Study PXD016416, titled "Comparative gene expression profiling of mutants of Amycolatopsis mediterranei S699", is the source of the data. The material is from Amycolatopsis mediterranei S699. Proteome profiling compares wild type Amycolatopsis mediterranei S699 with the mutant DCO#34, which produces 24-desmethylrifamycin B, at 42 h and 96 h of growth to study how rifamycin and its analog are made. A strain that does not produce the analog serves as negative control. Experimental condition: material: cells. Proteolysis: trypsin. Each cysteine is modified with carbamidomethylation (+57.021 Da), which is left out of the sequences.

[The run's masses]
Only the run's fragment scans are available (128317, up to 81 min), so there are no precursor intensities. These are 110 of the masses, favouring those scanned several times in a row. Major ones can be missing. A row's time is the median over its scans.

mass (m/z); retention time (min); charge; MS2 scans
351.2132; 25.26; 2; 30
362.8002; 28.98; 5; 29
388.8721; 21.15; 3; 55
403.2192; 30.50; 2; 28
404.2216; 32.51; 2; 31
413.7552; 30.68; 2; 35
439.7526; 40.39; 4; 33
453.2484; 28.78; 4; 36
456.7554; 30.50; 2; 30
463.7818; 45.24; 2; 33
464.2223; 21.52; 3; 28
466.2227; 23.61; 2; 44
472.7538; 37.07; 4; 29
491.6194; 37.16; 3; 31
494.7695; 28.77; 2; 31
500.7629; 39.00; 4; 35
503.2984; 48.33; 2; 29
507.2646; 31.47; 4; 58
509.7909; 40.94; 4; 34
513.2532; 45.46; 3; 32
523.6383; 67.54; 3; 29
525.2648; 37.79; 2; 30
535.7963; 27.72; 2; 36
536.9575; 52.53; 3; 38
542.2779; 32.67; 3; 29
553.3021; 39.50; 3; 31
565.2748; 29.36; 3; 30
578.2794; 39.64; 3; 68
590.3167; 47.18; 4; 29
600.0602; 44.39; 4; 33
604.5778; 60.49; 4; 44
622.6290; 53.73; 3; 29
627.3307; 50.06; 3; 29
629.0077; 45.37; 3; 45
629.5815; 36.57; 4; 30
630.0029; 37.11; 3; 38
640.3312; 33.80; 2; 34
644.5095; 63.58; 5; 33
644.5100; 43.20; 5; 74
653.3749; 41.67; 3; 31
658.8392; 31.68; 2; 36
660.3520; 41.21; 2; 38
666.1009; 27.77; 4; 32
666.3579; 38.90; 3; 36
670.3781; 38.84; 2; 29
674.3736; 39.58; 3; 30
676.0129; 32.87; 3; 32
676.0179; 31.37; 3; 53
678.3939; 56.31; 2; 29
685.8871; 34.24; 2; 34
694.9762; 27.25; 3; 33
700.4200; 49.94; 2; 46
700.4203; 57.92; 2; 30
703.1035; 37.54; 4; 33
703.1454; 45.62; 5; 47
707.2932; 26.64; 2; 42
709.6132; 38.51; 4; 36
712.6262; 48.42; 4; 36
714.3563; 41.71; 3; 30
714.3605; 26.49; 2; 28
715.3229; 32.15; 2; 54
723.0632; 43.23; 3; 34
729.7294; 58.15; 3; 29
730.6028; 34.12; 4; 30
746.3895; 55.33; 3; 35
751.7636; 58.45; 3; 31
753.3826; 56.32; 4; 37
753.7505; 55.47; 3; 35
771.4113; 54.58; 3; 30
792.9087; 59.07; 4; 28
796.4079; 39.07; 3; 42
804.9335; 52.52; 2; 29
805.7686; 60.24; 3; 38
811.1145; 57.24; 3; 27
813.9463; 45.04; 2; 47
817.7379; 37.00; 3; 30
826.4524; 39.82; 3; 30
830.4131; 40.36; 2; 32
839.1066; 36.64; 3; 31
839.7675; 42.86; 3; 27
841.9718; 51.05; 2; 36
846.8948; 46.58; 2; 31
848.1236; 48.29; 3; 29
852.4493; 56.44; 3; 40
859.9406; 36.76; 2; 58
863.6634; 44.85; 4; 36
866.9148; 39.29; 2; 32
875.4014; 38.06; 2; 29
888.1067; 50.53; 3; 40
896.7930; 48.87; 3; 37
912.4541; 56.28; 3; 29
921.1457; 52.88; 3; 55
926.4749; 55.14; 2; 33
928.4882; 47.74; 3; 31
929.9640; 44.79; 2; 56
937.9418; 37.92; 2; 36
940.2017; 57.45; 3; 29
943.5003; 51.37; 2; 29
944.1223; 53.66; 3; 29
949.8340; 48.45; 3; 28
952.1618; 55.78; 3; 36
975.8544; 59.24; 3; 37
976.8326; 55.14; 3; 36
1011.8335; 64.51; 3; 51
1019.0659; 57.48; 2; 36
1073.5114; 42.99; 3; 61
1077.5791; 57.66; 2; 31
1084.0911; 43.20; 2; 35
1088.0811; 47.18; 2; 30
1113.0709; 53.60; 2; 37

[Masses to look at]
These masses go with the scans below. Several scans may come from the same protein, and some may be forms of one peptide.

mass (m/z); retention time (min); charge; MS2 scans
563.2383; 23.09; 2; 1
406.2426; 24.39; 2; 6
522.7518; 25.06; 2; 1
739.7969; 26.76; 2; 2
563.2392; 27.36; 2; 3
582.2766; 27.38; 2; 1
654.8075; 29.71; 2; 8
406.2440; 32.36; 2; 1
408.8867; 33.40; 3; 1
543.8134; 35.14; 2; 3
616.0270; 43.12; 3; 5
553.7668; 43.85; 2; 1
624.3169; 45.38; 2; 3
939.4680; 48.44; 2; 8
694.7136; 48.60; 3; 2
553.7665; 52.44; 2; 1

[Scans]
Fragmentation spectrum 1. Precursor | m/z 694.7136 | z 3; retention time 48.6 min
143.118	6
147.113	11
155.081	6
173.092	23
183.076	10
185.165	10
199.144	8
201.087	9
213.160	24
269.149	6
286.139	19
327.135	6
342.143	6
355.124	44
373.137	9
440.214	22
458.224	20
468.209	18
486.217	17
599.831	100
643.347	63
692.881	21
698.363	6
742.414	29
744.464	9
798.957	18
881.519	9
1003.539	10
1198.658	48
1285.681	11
Peak assignments: y1 = 147.113, y8 = 744.464, y9 = 881.519, y12 = 1198.658, y12²⁺ = 599.831, y13 = 1285.681, y13²⁺ = 643.347, y14²⁺ = 692.881, y15²⁺ = 742.414, y16²⁺ = 798.957, b2 = 201.087, b4 = 373.137, b5 = 486.217, b7 = 698.363, b2-H2O = 183.076, b4-H2O = 355.124, b5-H2O = 468.209, a2 = 173.092, a5 = 458.224, int(PG) = 155.081, int(IV-CO) = 185.165, int(VV) = 199.144, int(IV) = 213.160, int(DGL) = 286.139
Likeliest peptide: EADGLIVVSPGYHGALSGLVK, probability 0.99
Protein: FMN reductase (RAM_45520, A0A9R0P7B1)

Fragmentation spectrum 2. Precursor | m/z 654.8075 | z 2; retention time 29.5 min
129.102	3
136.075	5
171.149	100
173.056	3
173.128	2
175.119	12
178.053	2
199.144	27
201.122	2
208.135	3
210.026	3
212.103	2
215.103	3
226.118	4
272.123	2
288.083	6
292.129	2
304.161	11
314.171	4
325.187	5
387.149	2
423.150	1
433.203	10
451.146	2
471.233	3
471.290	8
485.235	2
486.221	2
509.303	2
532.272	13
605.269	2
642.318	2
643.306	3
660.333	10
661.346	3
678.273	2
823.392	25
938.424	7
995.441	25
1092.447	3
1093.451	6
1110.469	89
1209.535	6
Peak assignments: y1 = 175.119, y2 = 304.161, y3 = 433.203, y4 = 532.272, y5 = 660.333, y6 = 823.392, y7 = 938.424, y8 = 995.441, y9 = 1110.469, y10 = 1209.535, y10²⁺ = 605.269, b2 = 199.144, b3 = 314.171, b5 = 486.221, y5-H2O = 642.318, y5-NH3 = 643.306, y9-NH3 = 1093.451, a2 = 171.149, int(DG) = 173.056, int(VD) = 215.103, int(VDG) = 272.123, int(DGD) = 288.083, int(YQ) = 292.129, int(VDGD) = 387.149, int(DGDY) = 451.146, immonium Y = 136.075
Likeliest peptide: VVDGDYQVEER, probability 0.99
Protein: NAD kinase (nadK, A0A9R0P1K5)

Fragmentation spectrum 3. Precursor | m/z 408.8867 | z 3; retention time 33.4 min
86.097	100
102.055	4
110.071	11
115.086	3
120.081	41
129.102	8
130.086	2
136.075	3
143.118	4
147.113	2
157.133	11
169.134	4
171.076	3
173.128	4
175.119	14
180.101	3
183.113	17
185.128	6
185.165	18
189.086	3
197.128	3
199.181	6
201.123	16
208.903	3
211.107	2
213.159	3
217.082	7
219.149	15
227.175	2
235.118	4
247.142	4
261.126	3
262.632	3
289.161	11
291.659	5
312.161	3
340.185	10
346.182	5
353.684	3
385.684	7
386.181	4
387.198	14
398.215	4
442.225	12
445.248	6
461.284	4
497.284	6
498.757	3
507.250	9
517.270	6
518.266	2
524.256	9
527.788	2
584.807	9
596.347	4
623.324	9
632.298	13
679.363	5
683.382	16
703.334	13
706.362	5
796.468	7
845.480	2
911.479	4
Peak assignments: y1 = 175.119, y3 = 387.198, y4 = 524.256, y4²⁺ = 262.632, y5 = 623.324, y6²⁺ = 385.684, y7²⁺ = 442.225, y6-CH4SO = 706.362, y6-CH4SO²⁺ = 353.684, b2-H2O = 211.107, b6-H2O = 683.382, a1 = 102.055, a2 = 201.123, int(VL-CO) = 185.165, int(LL-CO) = 199.181, int(VL) = 213.159, int(LL) = 227.175, int(HP) = 235.118, int(LM[+15.9949]) = 261.126, immonium L/I = 86.097, immonium H = 110.071
Likeliest peptide: EVLLM[+15.9949]VHPDR, probability 0.99
Protein: NAD kinase (nadK, A0A9R0P1K5)

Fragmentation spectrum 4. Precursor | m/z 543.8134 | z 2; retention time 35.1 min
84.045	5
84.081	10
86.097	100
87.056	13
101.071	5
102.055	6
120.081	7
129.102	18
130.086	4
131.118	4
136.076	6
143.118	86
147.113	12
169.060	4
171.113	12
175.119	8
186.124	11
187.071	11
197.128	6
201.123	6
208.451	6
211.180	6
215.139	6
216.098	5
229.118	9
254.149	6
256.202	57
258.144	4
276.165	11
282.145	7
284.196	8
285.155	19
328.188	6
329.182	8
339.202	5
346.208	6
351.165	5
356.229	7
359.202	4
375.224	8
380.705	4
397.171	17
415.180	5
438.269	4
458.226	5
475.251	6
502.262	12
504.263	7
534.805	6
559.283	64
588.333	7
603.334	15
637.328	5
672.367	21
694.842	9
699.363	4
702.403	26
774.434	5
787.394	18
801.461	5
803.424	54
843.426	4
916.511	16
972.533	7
Peak assignments: no ion series assigned
Likeliest peptide: no peptide assigned
Some peaks fit a peptide that may have been co-isolated: LGNVVVEVEK (2+, m/z 543.31): y1 = 147.113, b2 = 171.113, b3 = 285.155, y3 = 375.224, y4 = 504.263, y5 = 603.334, y6 = 702.403, y9 = 972.533

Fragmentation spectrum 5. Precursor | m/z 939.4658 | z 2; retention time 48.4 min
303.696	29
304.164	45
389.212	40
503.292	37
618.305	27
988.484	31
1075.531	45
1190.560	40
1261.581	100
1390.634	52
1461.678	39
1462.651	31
Peak assignments: y4 = 503.292, y10 = 1075.531, y11 = 1190.560, y12 = 1261.581, y13 = 1390.634, y14 = 1461.678, b3 = 304.164
Likeliest peptide: VGFLAEADSDALADTVQR, probability 0.90
Protein: NAD kinase (nadK, A0A9R0P1K5)

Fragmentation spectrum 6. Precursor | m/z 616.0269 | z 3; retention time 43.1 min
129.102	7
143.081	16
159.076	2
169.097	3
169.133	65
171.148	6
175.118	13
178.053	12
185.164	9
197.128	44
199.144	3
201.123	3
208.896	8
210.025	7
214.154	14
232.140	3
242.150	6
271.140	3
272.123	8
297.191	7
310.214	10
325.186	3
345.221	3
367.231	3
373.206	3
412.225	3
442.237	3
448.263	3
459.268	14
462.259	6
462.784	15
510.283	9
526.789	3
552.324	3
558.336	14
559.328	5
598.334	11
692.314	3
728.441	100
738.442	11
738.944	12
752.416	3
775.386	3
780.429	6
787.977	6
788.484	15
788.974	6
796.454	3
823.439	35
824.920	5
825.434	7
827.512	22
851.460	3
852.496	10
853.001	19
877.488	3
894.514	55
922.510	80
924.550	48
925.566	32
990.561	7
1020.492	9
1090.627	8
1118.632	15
Peak assignments: y1 = 175.118, y2 = 232.140, y3 = 345.221, y4 = 459.268, y5 = 558.336, y7 = 728.441, y8 = 827.512, y9 = 924.550, y9²⁺ = 462.784, y15²⁺ = 738.442, y16²⁺ = 787.977, y17²⁺ = 852.496, b2 = 143.081, b3 = 272.123, b6 = 598.334, b9 = 823.439, b9²⁺ = 412.225, b10 = 922.510, b11²⁺ = 510.283, b12 = 1118.632, a10 = 894.514, int(PA) = 169.097, int(VP-CO) = 169.133, int(VP) = 197.128, int(GVN) = 271.140, int(PVL) = 310.214, int(PAGV) = 325.186, int(PVLG) = 367.231, y15²⁺ 13C = 738.944, y17²⁺ 13C = 853.001
Likeliest peptide: AAEVARPAGVPVLGVNLGR, probability 0.99
Protein: NAD kinase (nadK, A0A9R0P1K5)

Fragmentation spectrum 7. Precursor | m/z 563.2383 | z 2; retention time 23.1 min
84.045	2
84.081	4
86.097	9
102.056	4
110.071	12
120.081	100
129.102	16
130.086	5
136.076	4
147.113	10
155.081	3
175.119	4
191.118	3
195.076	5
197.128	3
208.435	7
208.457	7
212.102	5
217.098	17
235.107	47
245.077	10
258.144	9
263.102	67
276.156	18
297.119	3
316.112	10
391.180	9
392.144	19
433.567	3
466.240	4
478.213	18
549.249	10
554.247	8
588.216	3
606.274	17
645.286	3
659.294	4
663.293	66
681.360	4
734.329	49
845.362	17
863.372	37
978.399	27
Peak assignments: y1 = 147.113, y2 = 276.156, y3 = 391.180, y4 = 478.213, y5 = 549.249, y6 = 606.274, y7 = 663.293, y8 = 734.329, y9 = 863.372, y10 = 978.399, b2 = 263.102, b3 = 392.144, y1-H2O = 129.102, y1-NH3 = 130.086, y2-H2O = 258.144, y7-H2O = 645.286, y9-H2O = 845.362, a2 = 235.107, int(DE) = 245.077, int(DEA) = 316.112, immonium E-H2O = 84.045, immonium K-NH3 = 84.081, immonium E = 102.056, immonium F = 120.081
Likeliest peptide: FDEAGGASDEK, probability 0.99
Protein: FMN reductase (RAM_45520, A0A9R0P7B1)

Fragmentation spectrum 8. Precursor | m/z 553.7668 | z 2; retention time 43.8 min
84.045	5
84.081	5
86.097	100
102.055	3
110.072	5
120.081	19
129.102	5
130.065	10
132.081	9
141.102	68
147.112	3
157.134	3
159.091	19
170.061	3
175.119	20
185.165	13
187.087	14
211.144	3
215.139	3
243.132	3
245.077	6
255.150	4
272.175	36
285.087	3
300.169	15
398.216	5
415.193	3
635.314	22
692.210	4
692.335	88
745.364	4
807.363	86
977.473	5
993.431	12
Peak assignments: y1 = 175.119, y5 = 635.314, y6 = 692.335, y7 = 807.363, y8 = 993.431, b2 = 300.169, b3 = 415.193, a2 = 272.175, immonium L/I = 86.097, immonium F = 120.081, immonium W = 159.091
Likeliest peptide: LWDGPFTDR, probability 0.99
Protein: NAD kinase (nadK, A0A9R0P1K5)

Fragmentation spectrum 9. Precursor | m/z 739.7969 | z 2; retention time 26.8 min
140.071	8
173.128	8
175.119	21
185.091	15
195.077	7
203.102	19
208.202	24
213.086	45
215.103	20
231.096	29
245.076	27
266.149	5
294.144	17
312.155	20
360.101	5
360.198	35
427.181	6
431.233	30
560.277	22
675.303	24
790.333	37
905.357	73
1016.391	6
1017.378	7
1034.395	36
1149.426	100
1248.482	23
Peak assignments: y1 = 175.119, y3 = 360.198, y4 = 431.233, y5 = 560.277, y6 = 675.303, y7 = 790.333, y8 = 905.357, y9 = 1034.395, y10 = 1149.426, y11 = 1248.482, b2 = 231.096, y9-H2O = 1016.391, y9-NH3 = 1017.378, b2-H2O = 213.086, b3-H2O = 312.155, b4-H2O = 427.181, a2 = 203.102, int(VD) = 215.103, int(DE) = 245.076, int(DED) = 360.101
Likeliest peptide: ETVDEDDDEAGQR, probability 0.99
Protein: Uncharacterized protein (RAM_44975, A0A9R0P751)

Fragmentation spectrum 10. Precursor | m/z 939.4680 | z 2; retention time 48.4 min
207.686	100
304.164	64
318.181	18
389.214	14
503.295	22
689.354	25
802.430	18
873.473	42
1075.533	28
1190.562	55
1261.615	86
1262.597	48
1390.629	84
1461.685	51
Same precursor as scan 5 and at about the same time. Recurring here: scan 5's b3, y4, y10, y11, y13 and y14.
Peak assignments: y4 = 503.295, y6 = 689.354, y7 = 802.430, y8 = 873.473, y10 = 1075.533, y11 = 1190.562, y12 = 1261.615, y13 = 1390.629, y14 = 1461.685, b3 = 304.164, int(GFL) = 318.181, int(GFLA) = 389.214
Likeliest peptide: VGFLAEADSDALADTVQR, probability 0.99
Protein: NAD kinase (nadK, A0A9R0P1K5)

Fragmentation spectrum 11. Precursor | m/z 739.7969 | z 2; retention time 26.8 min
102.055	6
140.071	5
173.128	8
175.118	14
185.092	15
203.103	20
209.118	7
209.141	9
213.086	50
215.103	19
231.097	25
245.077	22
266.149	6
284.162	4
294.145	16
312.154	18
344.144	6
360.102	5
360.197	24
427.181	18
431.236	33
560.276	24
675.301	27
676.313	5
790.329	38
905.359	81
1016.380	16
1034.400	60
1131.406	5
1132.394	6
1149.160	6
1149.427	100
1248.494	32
Same precursor as scan 9 and at about the same time. The peaks in common include scan 9's y4, y5, y6, y7, y8, y9, y10 and y11.
Peak assignments: y1 = 175.118, y3 = 360.197, y4 = 431.236, y5 = 560.276, y6 = 675.301, y7 = 790.329, y8 = 905.359, y9 = 1034.400, y10 = 1149.427, y11 = 1248.494, b2 = 231.097, y9-H2O = 1016.380, y10-H2O = 1131.406, y10-NH3 = 1132.394, b2-H2O = 213.086, b3-H2O = 312.154, b4-H2O = 427.181, a1 = 102.055, a2 = 203.103, int(VD) = 215.103, int(DE) = 245.077, int(VDE) = 344.144, int(DED) = 360.102
Likeliest peptide: ETVDEDDDEAGQR, probability 0.99
Protein: Uncharacterized protein (RAM_44975, A0A9R0P751)

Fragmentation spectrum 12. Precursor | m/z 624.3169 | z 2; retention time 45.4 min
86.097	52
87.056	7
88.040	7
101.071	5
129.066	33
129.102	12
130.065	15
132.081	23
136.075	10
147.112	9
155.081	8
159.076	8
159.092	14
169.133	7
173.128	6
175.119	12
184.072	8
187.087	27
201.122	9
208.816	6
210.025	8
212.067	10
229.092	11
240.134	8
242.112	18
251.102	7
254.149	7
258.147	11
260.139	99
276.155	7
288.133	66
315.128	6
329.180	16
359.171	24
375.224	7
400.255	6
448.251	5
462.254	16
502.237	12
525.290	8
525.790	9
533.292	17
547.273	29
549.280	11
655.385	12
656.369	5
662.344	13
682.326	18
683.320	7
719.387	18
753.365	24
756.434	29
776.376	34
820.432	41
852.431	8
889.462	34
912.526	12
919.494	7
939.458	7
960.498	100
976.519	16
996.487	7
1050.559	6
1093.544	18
Peak assignments: y1 = 147.112, y2 = 276.155, y3 = 375.224, y4 = 462.254, y5 = 533.292, y7 = 776.376, y8 = 889.462, y9 = 960.498, b2 = 288.133, b3 = 359.171, y1-H2O = 129.102, y2-H2O = 258.147, a2 = 260.139, int(NEA) = 315.128, immonium L/I = 86.097, immonium N = 87.056, immonium W = 159.092
Likeliest peptide: TWALNEASVEK, probability 0.99
Protein: NAD kinase (nadK, A0A9R0P1K5)
Further peaks fit a co-eluting peptide: ASIGVTGLAVM[+15.9949]GR (2+, m/z 624.34): b2 = 159.076, y1 = 175.119, b4 = 329.180, y5 = 549.280, y7 = 719.387, y8 = 820.432, y10 = 976.519

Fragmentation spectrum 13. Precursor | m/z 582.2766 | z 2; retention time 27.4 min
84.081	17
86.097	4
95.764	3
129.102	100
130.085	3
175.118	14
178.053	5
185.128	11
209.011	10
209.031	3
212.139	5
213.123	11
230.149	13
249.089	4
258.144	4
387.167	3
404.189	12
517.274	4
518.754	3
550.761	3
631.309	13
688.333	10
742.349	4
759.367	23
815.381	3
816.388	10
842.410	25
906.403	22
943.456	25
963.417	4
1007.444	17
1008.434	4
Peak assignments: no ion series assigned
Likeliest peptide: unassigned

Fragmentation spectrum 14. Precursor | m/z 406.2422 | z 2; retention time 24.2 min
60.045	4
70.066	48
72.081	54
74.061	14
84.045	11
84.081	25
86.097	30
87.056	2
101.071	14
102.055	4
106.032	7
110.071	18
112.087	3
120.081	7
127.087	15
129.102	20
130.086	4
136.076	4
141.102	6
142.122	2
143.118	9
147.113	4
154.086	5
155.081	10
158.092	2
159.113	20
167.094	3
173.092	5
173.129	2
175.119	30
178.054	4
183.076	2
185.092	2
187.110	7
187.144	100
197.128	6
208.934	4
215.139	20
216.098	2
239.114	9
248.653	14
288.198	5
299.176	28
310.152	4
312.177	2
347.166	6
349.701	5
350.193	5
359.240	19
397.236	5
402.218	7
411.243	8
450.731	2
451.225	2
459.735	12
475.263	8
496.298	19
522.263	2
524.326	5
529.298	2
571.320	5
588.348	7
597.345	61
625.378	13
Peak assignments: y1 = 175.119, y3 = 359.240, y4 = 496.298, y4²⁺ = 248.653, y5 = 597.345, y5²⁺ = 299.176, b2 = 215.139, y1-NH3 = 158.092, b2-H2O = 197.128, a1 = 74.061, a2 = 187.144, precursor-H2O²⁺ = 397.236, int(TH) = 239.114, int(THA) = 310.152, immonium L/I = 86.097, immonium H = 110.071, immonium R-NH3 = 112.087
Likeliest peptide: TITHALR, probability 0.98
Protein: FMN reductase (RAM_45520, A0A9R0P7B1)

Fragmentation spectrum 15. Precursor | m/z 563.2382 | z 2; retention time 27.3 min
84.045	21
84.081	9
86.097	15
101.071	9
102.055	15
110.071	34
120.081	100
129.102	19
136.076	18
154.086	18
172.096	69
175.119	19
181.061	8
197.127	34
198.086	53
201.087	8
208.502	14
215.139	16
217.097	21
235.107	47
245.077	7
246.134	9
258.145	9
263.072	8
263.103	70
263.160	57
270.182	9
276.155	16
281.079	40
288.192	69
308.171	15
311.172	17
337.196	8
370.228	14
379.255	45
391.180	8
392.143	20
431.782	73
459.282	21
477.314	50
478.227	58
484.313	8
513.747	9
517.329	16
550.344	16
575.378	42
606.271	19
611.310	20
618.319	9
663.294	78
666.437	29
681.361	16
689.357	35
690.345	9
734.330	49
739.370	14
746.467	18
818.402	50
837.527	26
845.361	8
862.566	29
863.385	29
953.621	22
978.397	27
Same precursor as scan 7, but 4 min later. The peaks in common include that scan's b2, b3, y2, y3, y6, y7, y8 and y10.
Peak assignments: y2 = 276.155, y3 = 391.180, y6 = 606.271, y7 = 663.294, y8 = 734.330, y10 = 978.397, b2 = 263.103, b3 = 392.143, y1-H2O = 129.102, y2-H2O = 258.145, y9-H2O = 845.361, a2 = 235.107, immonium E-H2O = 84.045, immonium K-NH3 = 84.081, immonium E = 102.055, immonium F = 120.081
Likeliest peptide: FDEAGGASDEK, probability 0.99
Protein: FMN reductase (RAM_45520, A0A9R0P7B1)

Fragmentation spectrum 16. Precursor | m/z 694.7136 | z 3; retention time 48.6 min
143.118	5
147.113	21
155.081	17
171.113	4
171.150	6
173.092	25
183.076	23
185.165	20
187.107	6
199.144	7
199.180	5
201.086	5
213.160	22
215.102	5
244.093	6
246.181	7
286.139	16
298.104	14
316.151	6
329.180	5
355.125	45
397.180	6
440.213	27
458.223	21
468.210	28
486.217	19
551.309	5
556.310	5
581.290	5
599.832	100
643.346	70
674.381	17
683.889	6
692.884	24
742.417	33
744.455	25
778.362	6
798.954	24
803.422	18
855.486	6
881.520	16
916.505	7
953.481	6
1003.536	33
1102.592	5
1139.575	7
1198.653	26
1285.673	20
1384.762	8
The same precursor as scan 1 and at about the same time. The peaks in common include that scan's y9, y12, y12²⁺, y13, y13²⁺, y14²⁺, y15²⁺ and y16²⁺.
Peak assignments: y1 = 147.113, y2 = 246.181, y8 = 744.455, y9 = 881.520, y11²⁺ = 551.309, y12 = 1198.653, y12²⁺ = 599.832, y13 = 1285.673, y13²⁺ = 643.346, y14 = 1384.762, y14²⁺ = 692.884, y15²⁺ = 742.417, y16²⁺ = 798.954, y17²⁺ = 855.486, b2 = 201.086, b5 = 486.217, y14-H2O²⁺ = 683.889, b2-H2O = 183.076, b3-H2O = 298.104, b4-H2O = 355.125, b5-H2O = 468.210, b6-H2O = 581.290, a2 = 173.092, a5 = 458.223, int(GL-CO) = 143.118, int(PG) = 155.081, int(GL) = 171.113, int(VV-CO) = 171.150, int(IV-CO) = 185.165, int(VS) = 187.107, int(VV) = 199.144, int(IV) = 213.160, int(ADG) = 244.093, int(DGL) = 286.139, int(GALS) = 329.180
Likeliest peptide: EADGLIVVSPGYHGALSGLVK, probability 0.99
Protein: FMN reductase (RAM_45520, A0A9R0P7B1)

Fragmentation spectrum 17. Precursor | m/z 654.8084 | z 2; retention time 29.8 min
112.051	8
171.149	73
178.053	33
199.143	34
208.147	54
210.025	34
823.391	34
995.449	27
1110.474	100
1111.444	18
Same precursor as scan 2 and at about the same time. The peaks in common include scan 2's b2, y6, y8 and y9.
Peak assignments: y6 = 823.391, y8 = 995.449, y9 = 1110.474, b2 = 199.143, a2 = 171.149
Likeliest peptide: VVDGDYQVEER, probability 0.90
Protein: NAD kinase (nadK, A0A9R0P1K5)

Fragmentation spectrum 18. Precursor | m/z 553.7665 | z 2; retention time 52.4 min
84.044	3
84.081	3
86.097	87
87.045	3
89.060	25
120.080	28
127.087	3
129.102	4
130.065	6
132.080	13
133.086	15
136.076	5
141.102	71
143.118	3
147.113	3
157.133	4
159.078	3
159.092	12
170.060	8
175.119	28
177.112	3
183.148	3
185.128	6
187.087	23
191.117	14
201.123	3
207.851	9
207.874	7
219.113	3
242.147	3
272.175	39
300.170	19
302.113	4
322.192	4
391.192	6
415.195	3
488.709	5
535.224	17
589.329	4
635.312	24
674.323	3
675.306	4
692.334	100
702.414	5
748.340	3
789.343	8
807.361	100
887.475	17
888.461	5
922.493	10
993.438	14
Same precursor as scan 8, but 9 min later. Recurring here: scan 8's b2, b3, y1, y5, y6, y7 and y8.
Peak assignments: y1 = 175.119, y3 = 391.192, y5 = 635.312, y6 = 692.334, y7 = 807.361, y8 = 993.438, b2 = 300.170, b3 = 415.195, y6-H2O = 674.323, y6-NH3 = 675.306, y7-H2O = 789.343, y8-NH3²⁺ = 488.709, a2 = 272.175, int(WD) = 302.113, immonium L/I = 86.097, immonium F = 120.080, immonium W = 159.092
Likeliest peptide: LWDGPFTDR, probability 0.99
Protein: NAD kinase (nadK, A0A9R0P1K5)
Further peaks fit a co-eluting peptide: LAGYLETLAR (2+, m/z 553.81): b2 = 185.128, b3 = 242.147, y5 = 589.329, y6 = 702.414, y8 = 922.493

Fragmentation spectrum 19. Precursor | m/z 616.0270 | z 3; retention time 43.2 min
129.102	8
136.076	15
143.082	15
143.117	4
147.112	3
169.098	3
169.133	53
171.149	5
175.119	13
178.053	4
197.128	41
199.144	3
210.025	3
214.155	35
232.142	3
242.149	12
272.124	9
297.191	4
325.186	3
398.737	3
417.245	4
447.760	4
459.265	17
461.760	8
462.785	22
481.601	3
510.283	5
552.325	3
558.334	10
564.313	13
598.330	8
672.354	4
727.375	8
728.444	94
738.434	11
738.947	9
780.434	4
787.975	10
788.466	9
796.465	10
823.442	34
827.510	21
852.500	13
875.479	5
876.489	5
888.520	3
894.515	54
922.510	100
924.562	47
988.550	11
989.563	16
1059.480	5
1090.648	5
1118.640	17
The same precursor as scan 6 and at about the same time. The peaks in common include scan 6's y4, y5, y7, y8, y9, y9²⁺, y16²⁺ and y17²⁺.
Peak assignments: y1 = 175.119, y2 = 232.142, y4 = 459.265, y5 = 558.334, y7 = 728.444, y8 = 827.510, y9 = 924.562, y9²⁺ = 462.785, y16²⁺ = 787.975, y17²⁺ = 852.500, b2 = 143.082, b3 = 272.124, b6 = 598.330, b9 = 823.442, b10 = 922.510, b10²⁺ = 461.760, b11²⁺ = 510.283, b12 = 1118.640, a10 = 894.515, int(PA) = 169.098, int(VP-CO) = 169.133, int(VP) = 197.128, int(PAGV) = 325.186
Likeliest peptide: AAEVARPAGVPVLGVNLGR, probability 0.99
Protein: NAD kinase (nadK, A0A9R0P1K5)
Further peaks fit a co-eluting peptide: KLEETALSDEYFIER (3+, m/z 614.97): y3 = 417.245, y4 = 564.313, b6 = 672.354, y5 = 727.375

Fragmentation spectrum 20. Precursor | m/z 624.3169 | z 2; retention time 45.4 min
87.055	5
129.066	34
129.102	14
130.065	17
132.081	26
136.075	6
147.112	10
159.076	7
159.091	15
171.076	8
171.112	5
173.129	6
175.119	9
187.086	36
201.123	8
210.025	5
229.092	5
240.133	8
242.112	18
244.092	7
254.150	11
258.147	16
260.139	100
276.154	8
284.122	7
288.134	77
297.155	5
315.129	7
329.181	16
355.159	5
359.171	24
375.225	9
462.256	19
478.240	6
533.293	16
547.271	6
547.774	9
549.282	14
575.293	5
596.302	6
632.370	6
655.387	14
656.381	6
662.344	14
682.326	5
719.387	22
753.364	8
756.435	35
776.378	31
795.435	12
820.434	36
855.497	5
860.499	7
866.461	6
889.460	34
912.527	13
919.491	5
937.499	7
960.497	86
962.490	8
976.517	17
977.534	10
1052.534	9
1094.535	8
Same precursor as scan 12 and at about the same time. Shared peaks include that scan's y1, y2, y3, y4, y5, y7, y8 and y9.
Peak assignments: y1 = 147.112, y2 = 276.154, y3 = 375.225, y4 = 462.256, y5 = 533.293, y7 = 776.378, y8 = 889.460, y9 = 960.497, b2 = 288.134, b3 = 359.171, y1-H2O = 129.102, y2-H2O = 258.147, a2 = 260.139, int(NE) = 244.092, int(NEA) = 315.129, immonium N = 87.055, immonium W = 159.091
Likeliest peptide: TWALNEASVEK, probability 0.99
Protein: NAD kinase (nadK, A0A9R0P1K5)
Further peaks fit a co-eluting peptide: ASIGVTGLAVM[+15.9949]GR (2+, m/z 624.34): b2 = 159.076, y1 = 175.119, b4 = 329.181, y4 = 478.240, y5 = 549.282, y7 = 719.387, y8 = 820.434, y10 = 976.517

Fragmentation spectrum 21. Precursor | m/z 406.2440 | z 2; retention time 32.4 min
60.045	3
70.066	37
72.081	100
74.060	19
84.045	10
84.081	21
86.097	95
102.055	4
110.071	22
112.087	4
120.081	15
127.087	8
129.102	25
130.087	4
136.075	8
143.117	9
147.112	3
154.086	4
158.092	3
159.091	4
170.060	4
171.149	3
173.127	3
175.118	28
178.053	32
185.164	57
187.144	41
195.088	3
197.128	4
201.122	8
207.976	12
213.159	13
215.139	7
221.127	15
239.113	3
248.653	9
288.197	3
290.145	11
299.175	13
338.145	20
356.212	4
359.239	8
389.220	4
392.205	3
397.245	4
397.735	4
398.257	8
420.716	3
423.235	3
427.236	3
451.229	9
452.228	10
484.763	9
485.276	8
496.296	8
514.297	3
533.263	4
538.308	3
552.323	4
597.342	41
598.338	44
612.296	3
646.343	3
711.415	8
The same precursor as scan 14, but 8 min later. Shared peaks include that scan's b2, y1, y3, y4, y4²⁺, y5 and y5²⁺.
Peak assignments: y1 = 175.118, y3 = 359.239, y4 = 496.296, y4²⁺ = 248.653, y5 = 597.342, y5²⁺ = 299.175, b2 = 215.139, y1-NH3 = 158.092, b2-H2O = 197.128, a1 = 74.060, a2 = 187.144, int(ITHA) = 423.235, immonium L/I = 86.097, immonium H = 110.071, immonium R-NH3 = 112.087
Likeliest peptide: TITHALR, probability 0.90
Protein: FMN reductase (RAM_45520, A0A9R0P7B1)

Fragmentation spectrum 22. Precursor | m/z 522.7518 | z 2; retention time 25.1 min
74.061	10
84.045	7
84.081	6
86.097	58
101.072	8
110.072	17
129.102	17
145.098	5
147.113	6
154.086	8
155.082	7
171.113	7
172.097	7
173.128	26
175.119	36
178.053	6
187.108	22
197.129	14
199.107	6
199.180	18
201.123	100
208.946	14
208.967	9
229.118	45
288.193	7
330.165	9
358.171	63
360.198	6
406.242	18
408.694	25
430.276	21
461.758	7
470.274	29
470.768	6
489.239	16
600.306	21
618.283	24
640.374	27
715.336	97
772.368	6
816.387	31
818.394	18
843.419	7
Peak assignments: y1 = 175.119, y3 = 360.198, y4 = 489.239, y5 = 618.283, y6 = 715.336, y6²⁺ = 358.171, y7 = 816.387, y7²⁺ = 408.694, b2 = 229.118, b3 = 330.165, a2 = 201.123, int(TP-CO) = 171.113, int(TP) = 199.107, immonium T = 74.061, immonium E-H2O = 84.045, immonium L/I = 86.097, immonium Q = 101.072
Likeliest peptide: DITPEEQGR, probability 0.99
Protein: Uncharacterized protein (RAM_44975, A0A9R0P751)

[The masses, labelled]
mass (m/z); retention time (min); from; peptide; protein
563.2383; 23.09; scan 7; FDEAGGASDEK; FMN reductase (A0A9R0P7B1)
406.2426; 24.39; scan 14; TITHALR; FMN reductase (A0A9R0P7B1)
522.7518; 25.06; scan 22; DITPEEQGR; Uncharacterized protein (A0A9R0P751)
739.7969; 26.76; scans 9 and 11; ETVDEDDDEAGQR; Uncharacterized protein (A0A9R0P751)
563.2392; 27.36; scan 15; FDEAGGASDEK; FMN reductase (A0A9R0P7B1)
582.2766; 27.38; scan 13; no label; -
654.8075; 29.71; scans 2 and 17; VVDGDYQVEER; nadK
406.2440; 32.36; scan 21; TITHALR; FMN reductase (A0A9R0P7B1)
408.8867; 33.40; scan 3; EVLLM[+15.9949]VHPDR; nadK
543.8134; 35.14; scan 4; no label; -
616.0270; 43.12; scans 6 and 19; AAEVARPAGVPVLGVNLGR; nadK
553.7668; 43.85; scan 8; LWDGPFTDR; nadK
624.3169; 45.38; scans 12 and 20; TWALNEASVEK; nadK
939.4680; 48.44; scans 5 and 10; VGFLAEADSDALADTVQR; nadK
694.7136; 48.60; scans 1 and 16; EADGLIVVSPGYHGALSGLVK; FMN reductase (A0A9R0P7B1)
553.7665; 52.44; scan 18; LWDGPFTDR; nadK

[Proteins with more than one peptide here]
- Scans 1, 7, 14, 15, 16 and 21: 3 peptides of FMN reductase (RAM_45520, A0A9R0P7B1). These scans cover residues 65-85, 128-134 and 151-161 of its 182 residues.
- Scans 2, 3, 5, 6, 8, 10, 12, 17, 18, 19 and 20: 6 peptides of NAD kinase (nadK, A0A9R0P1K5). These scans cover residues 6-15, 86-133, 150-160 and 279-287 of its 308 residues.
- Scans 9, 11 and 22: 2 peptides of Uncharacterized protein (RAM_44975, A0A9R0P751). These scans cover residues 244-252 and 599-611 of its 677 residues.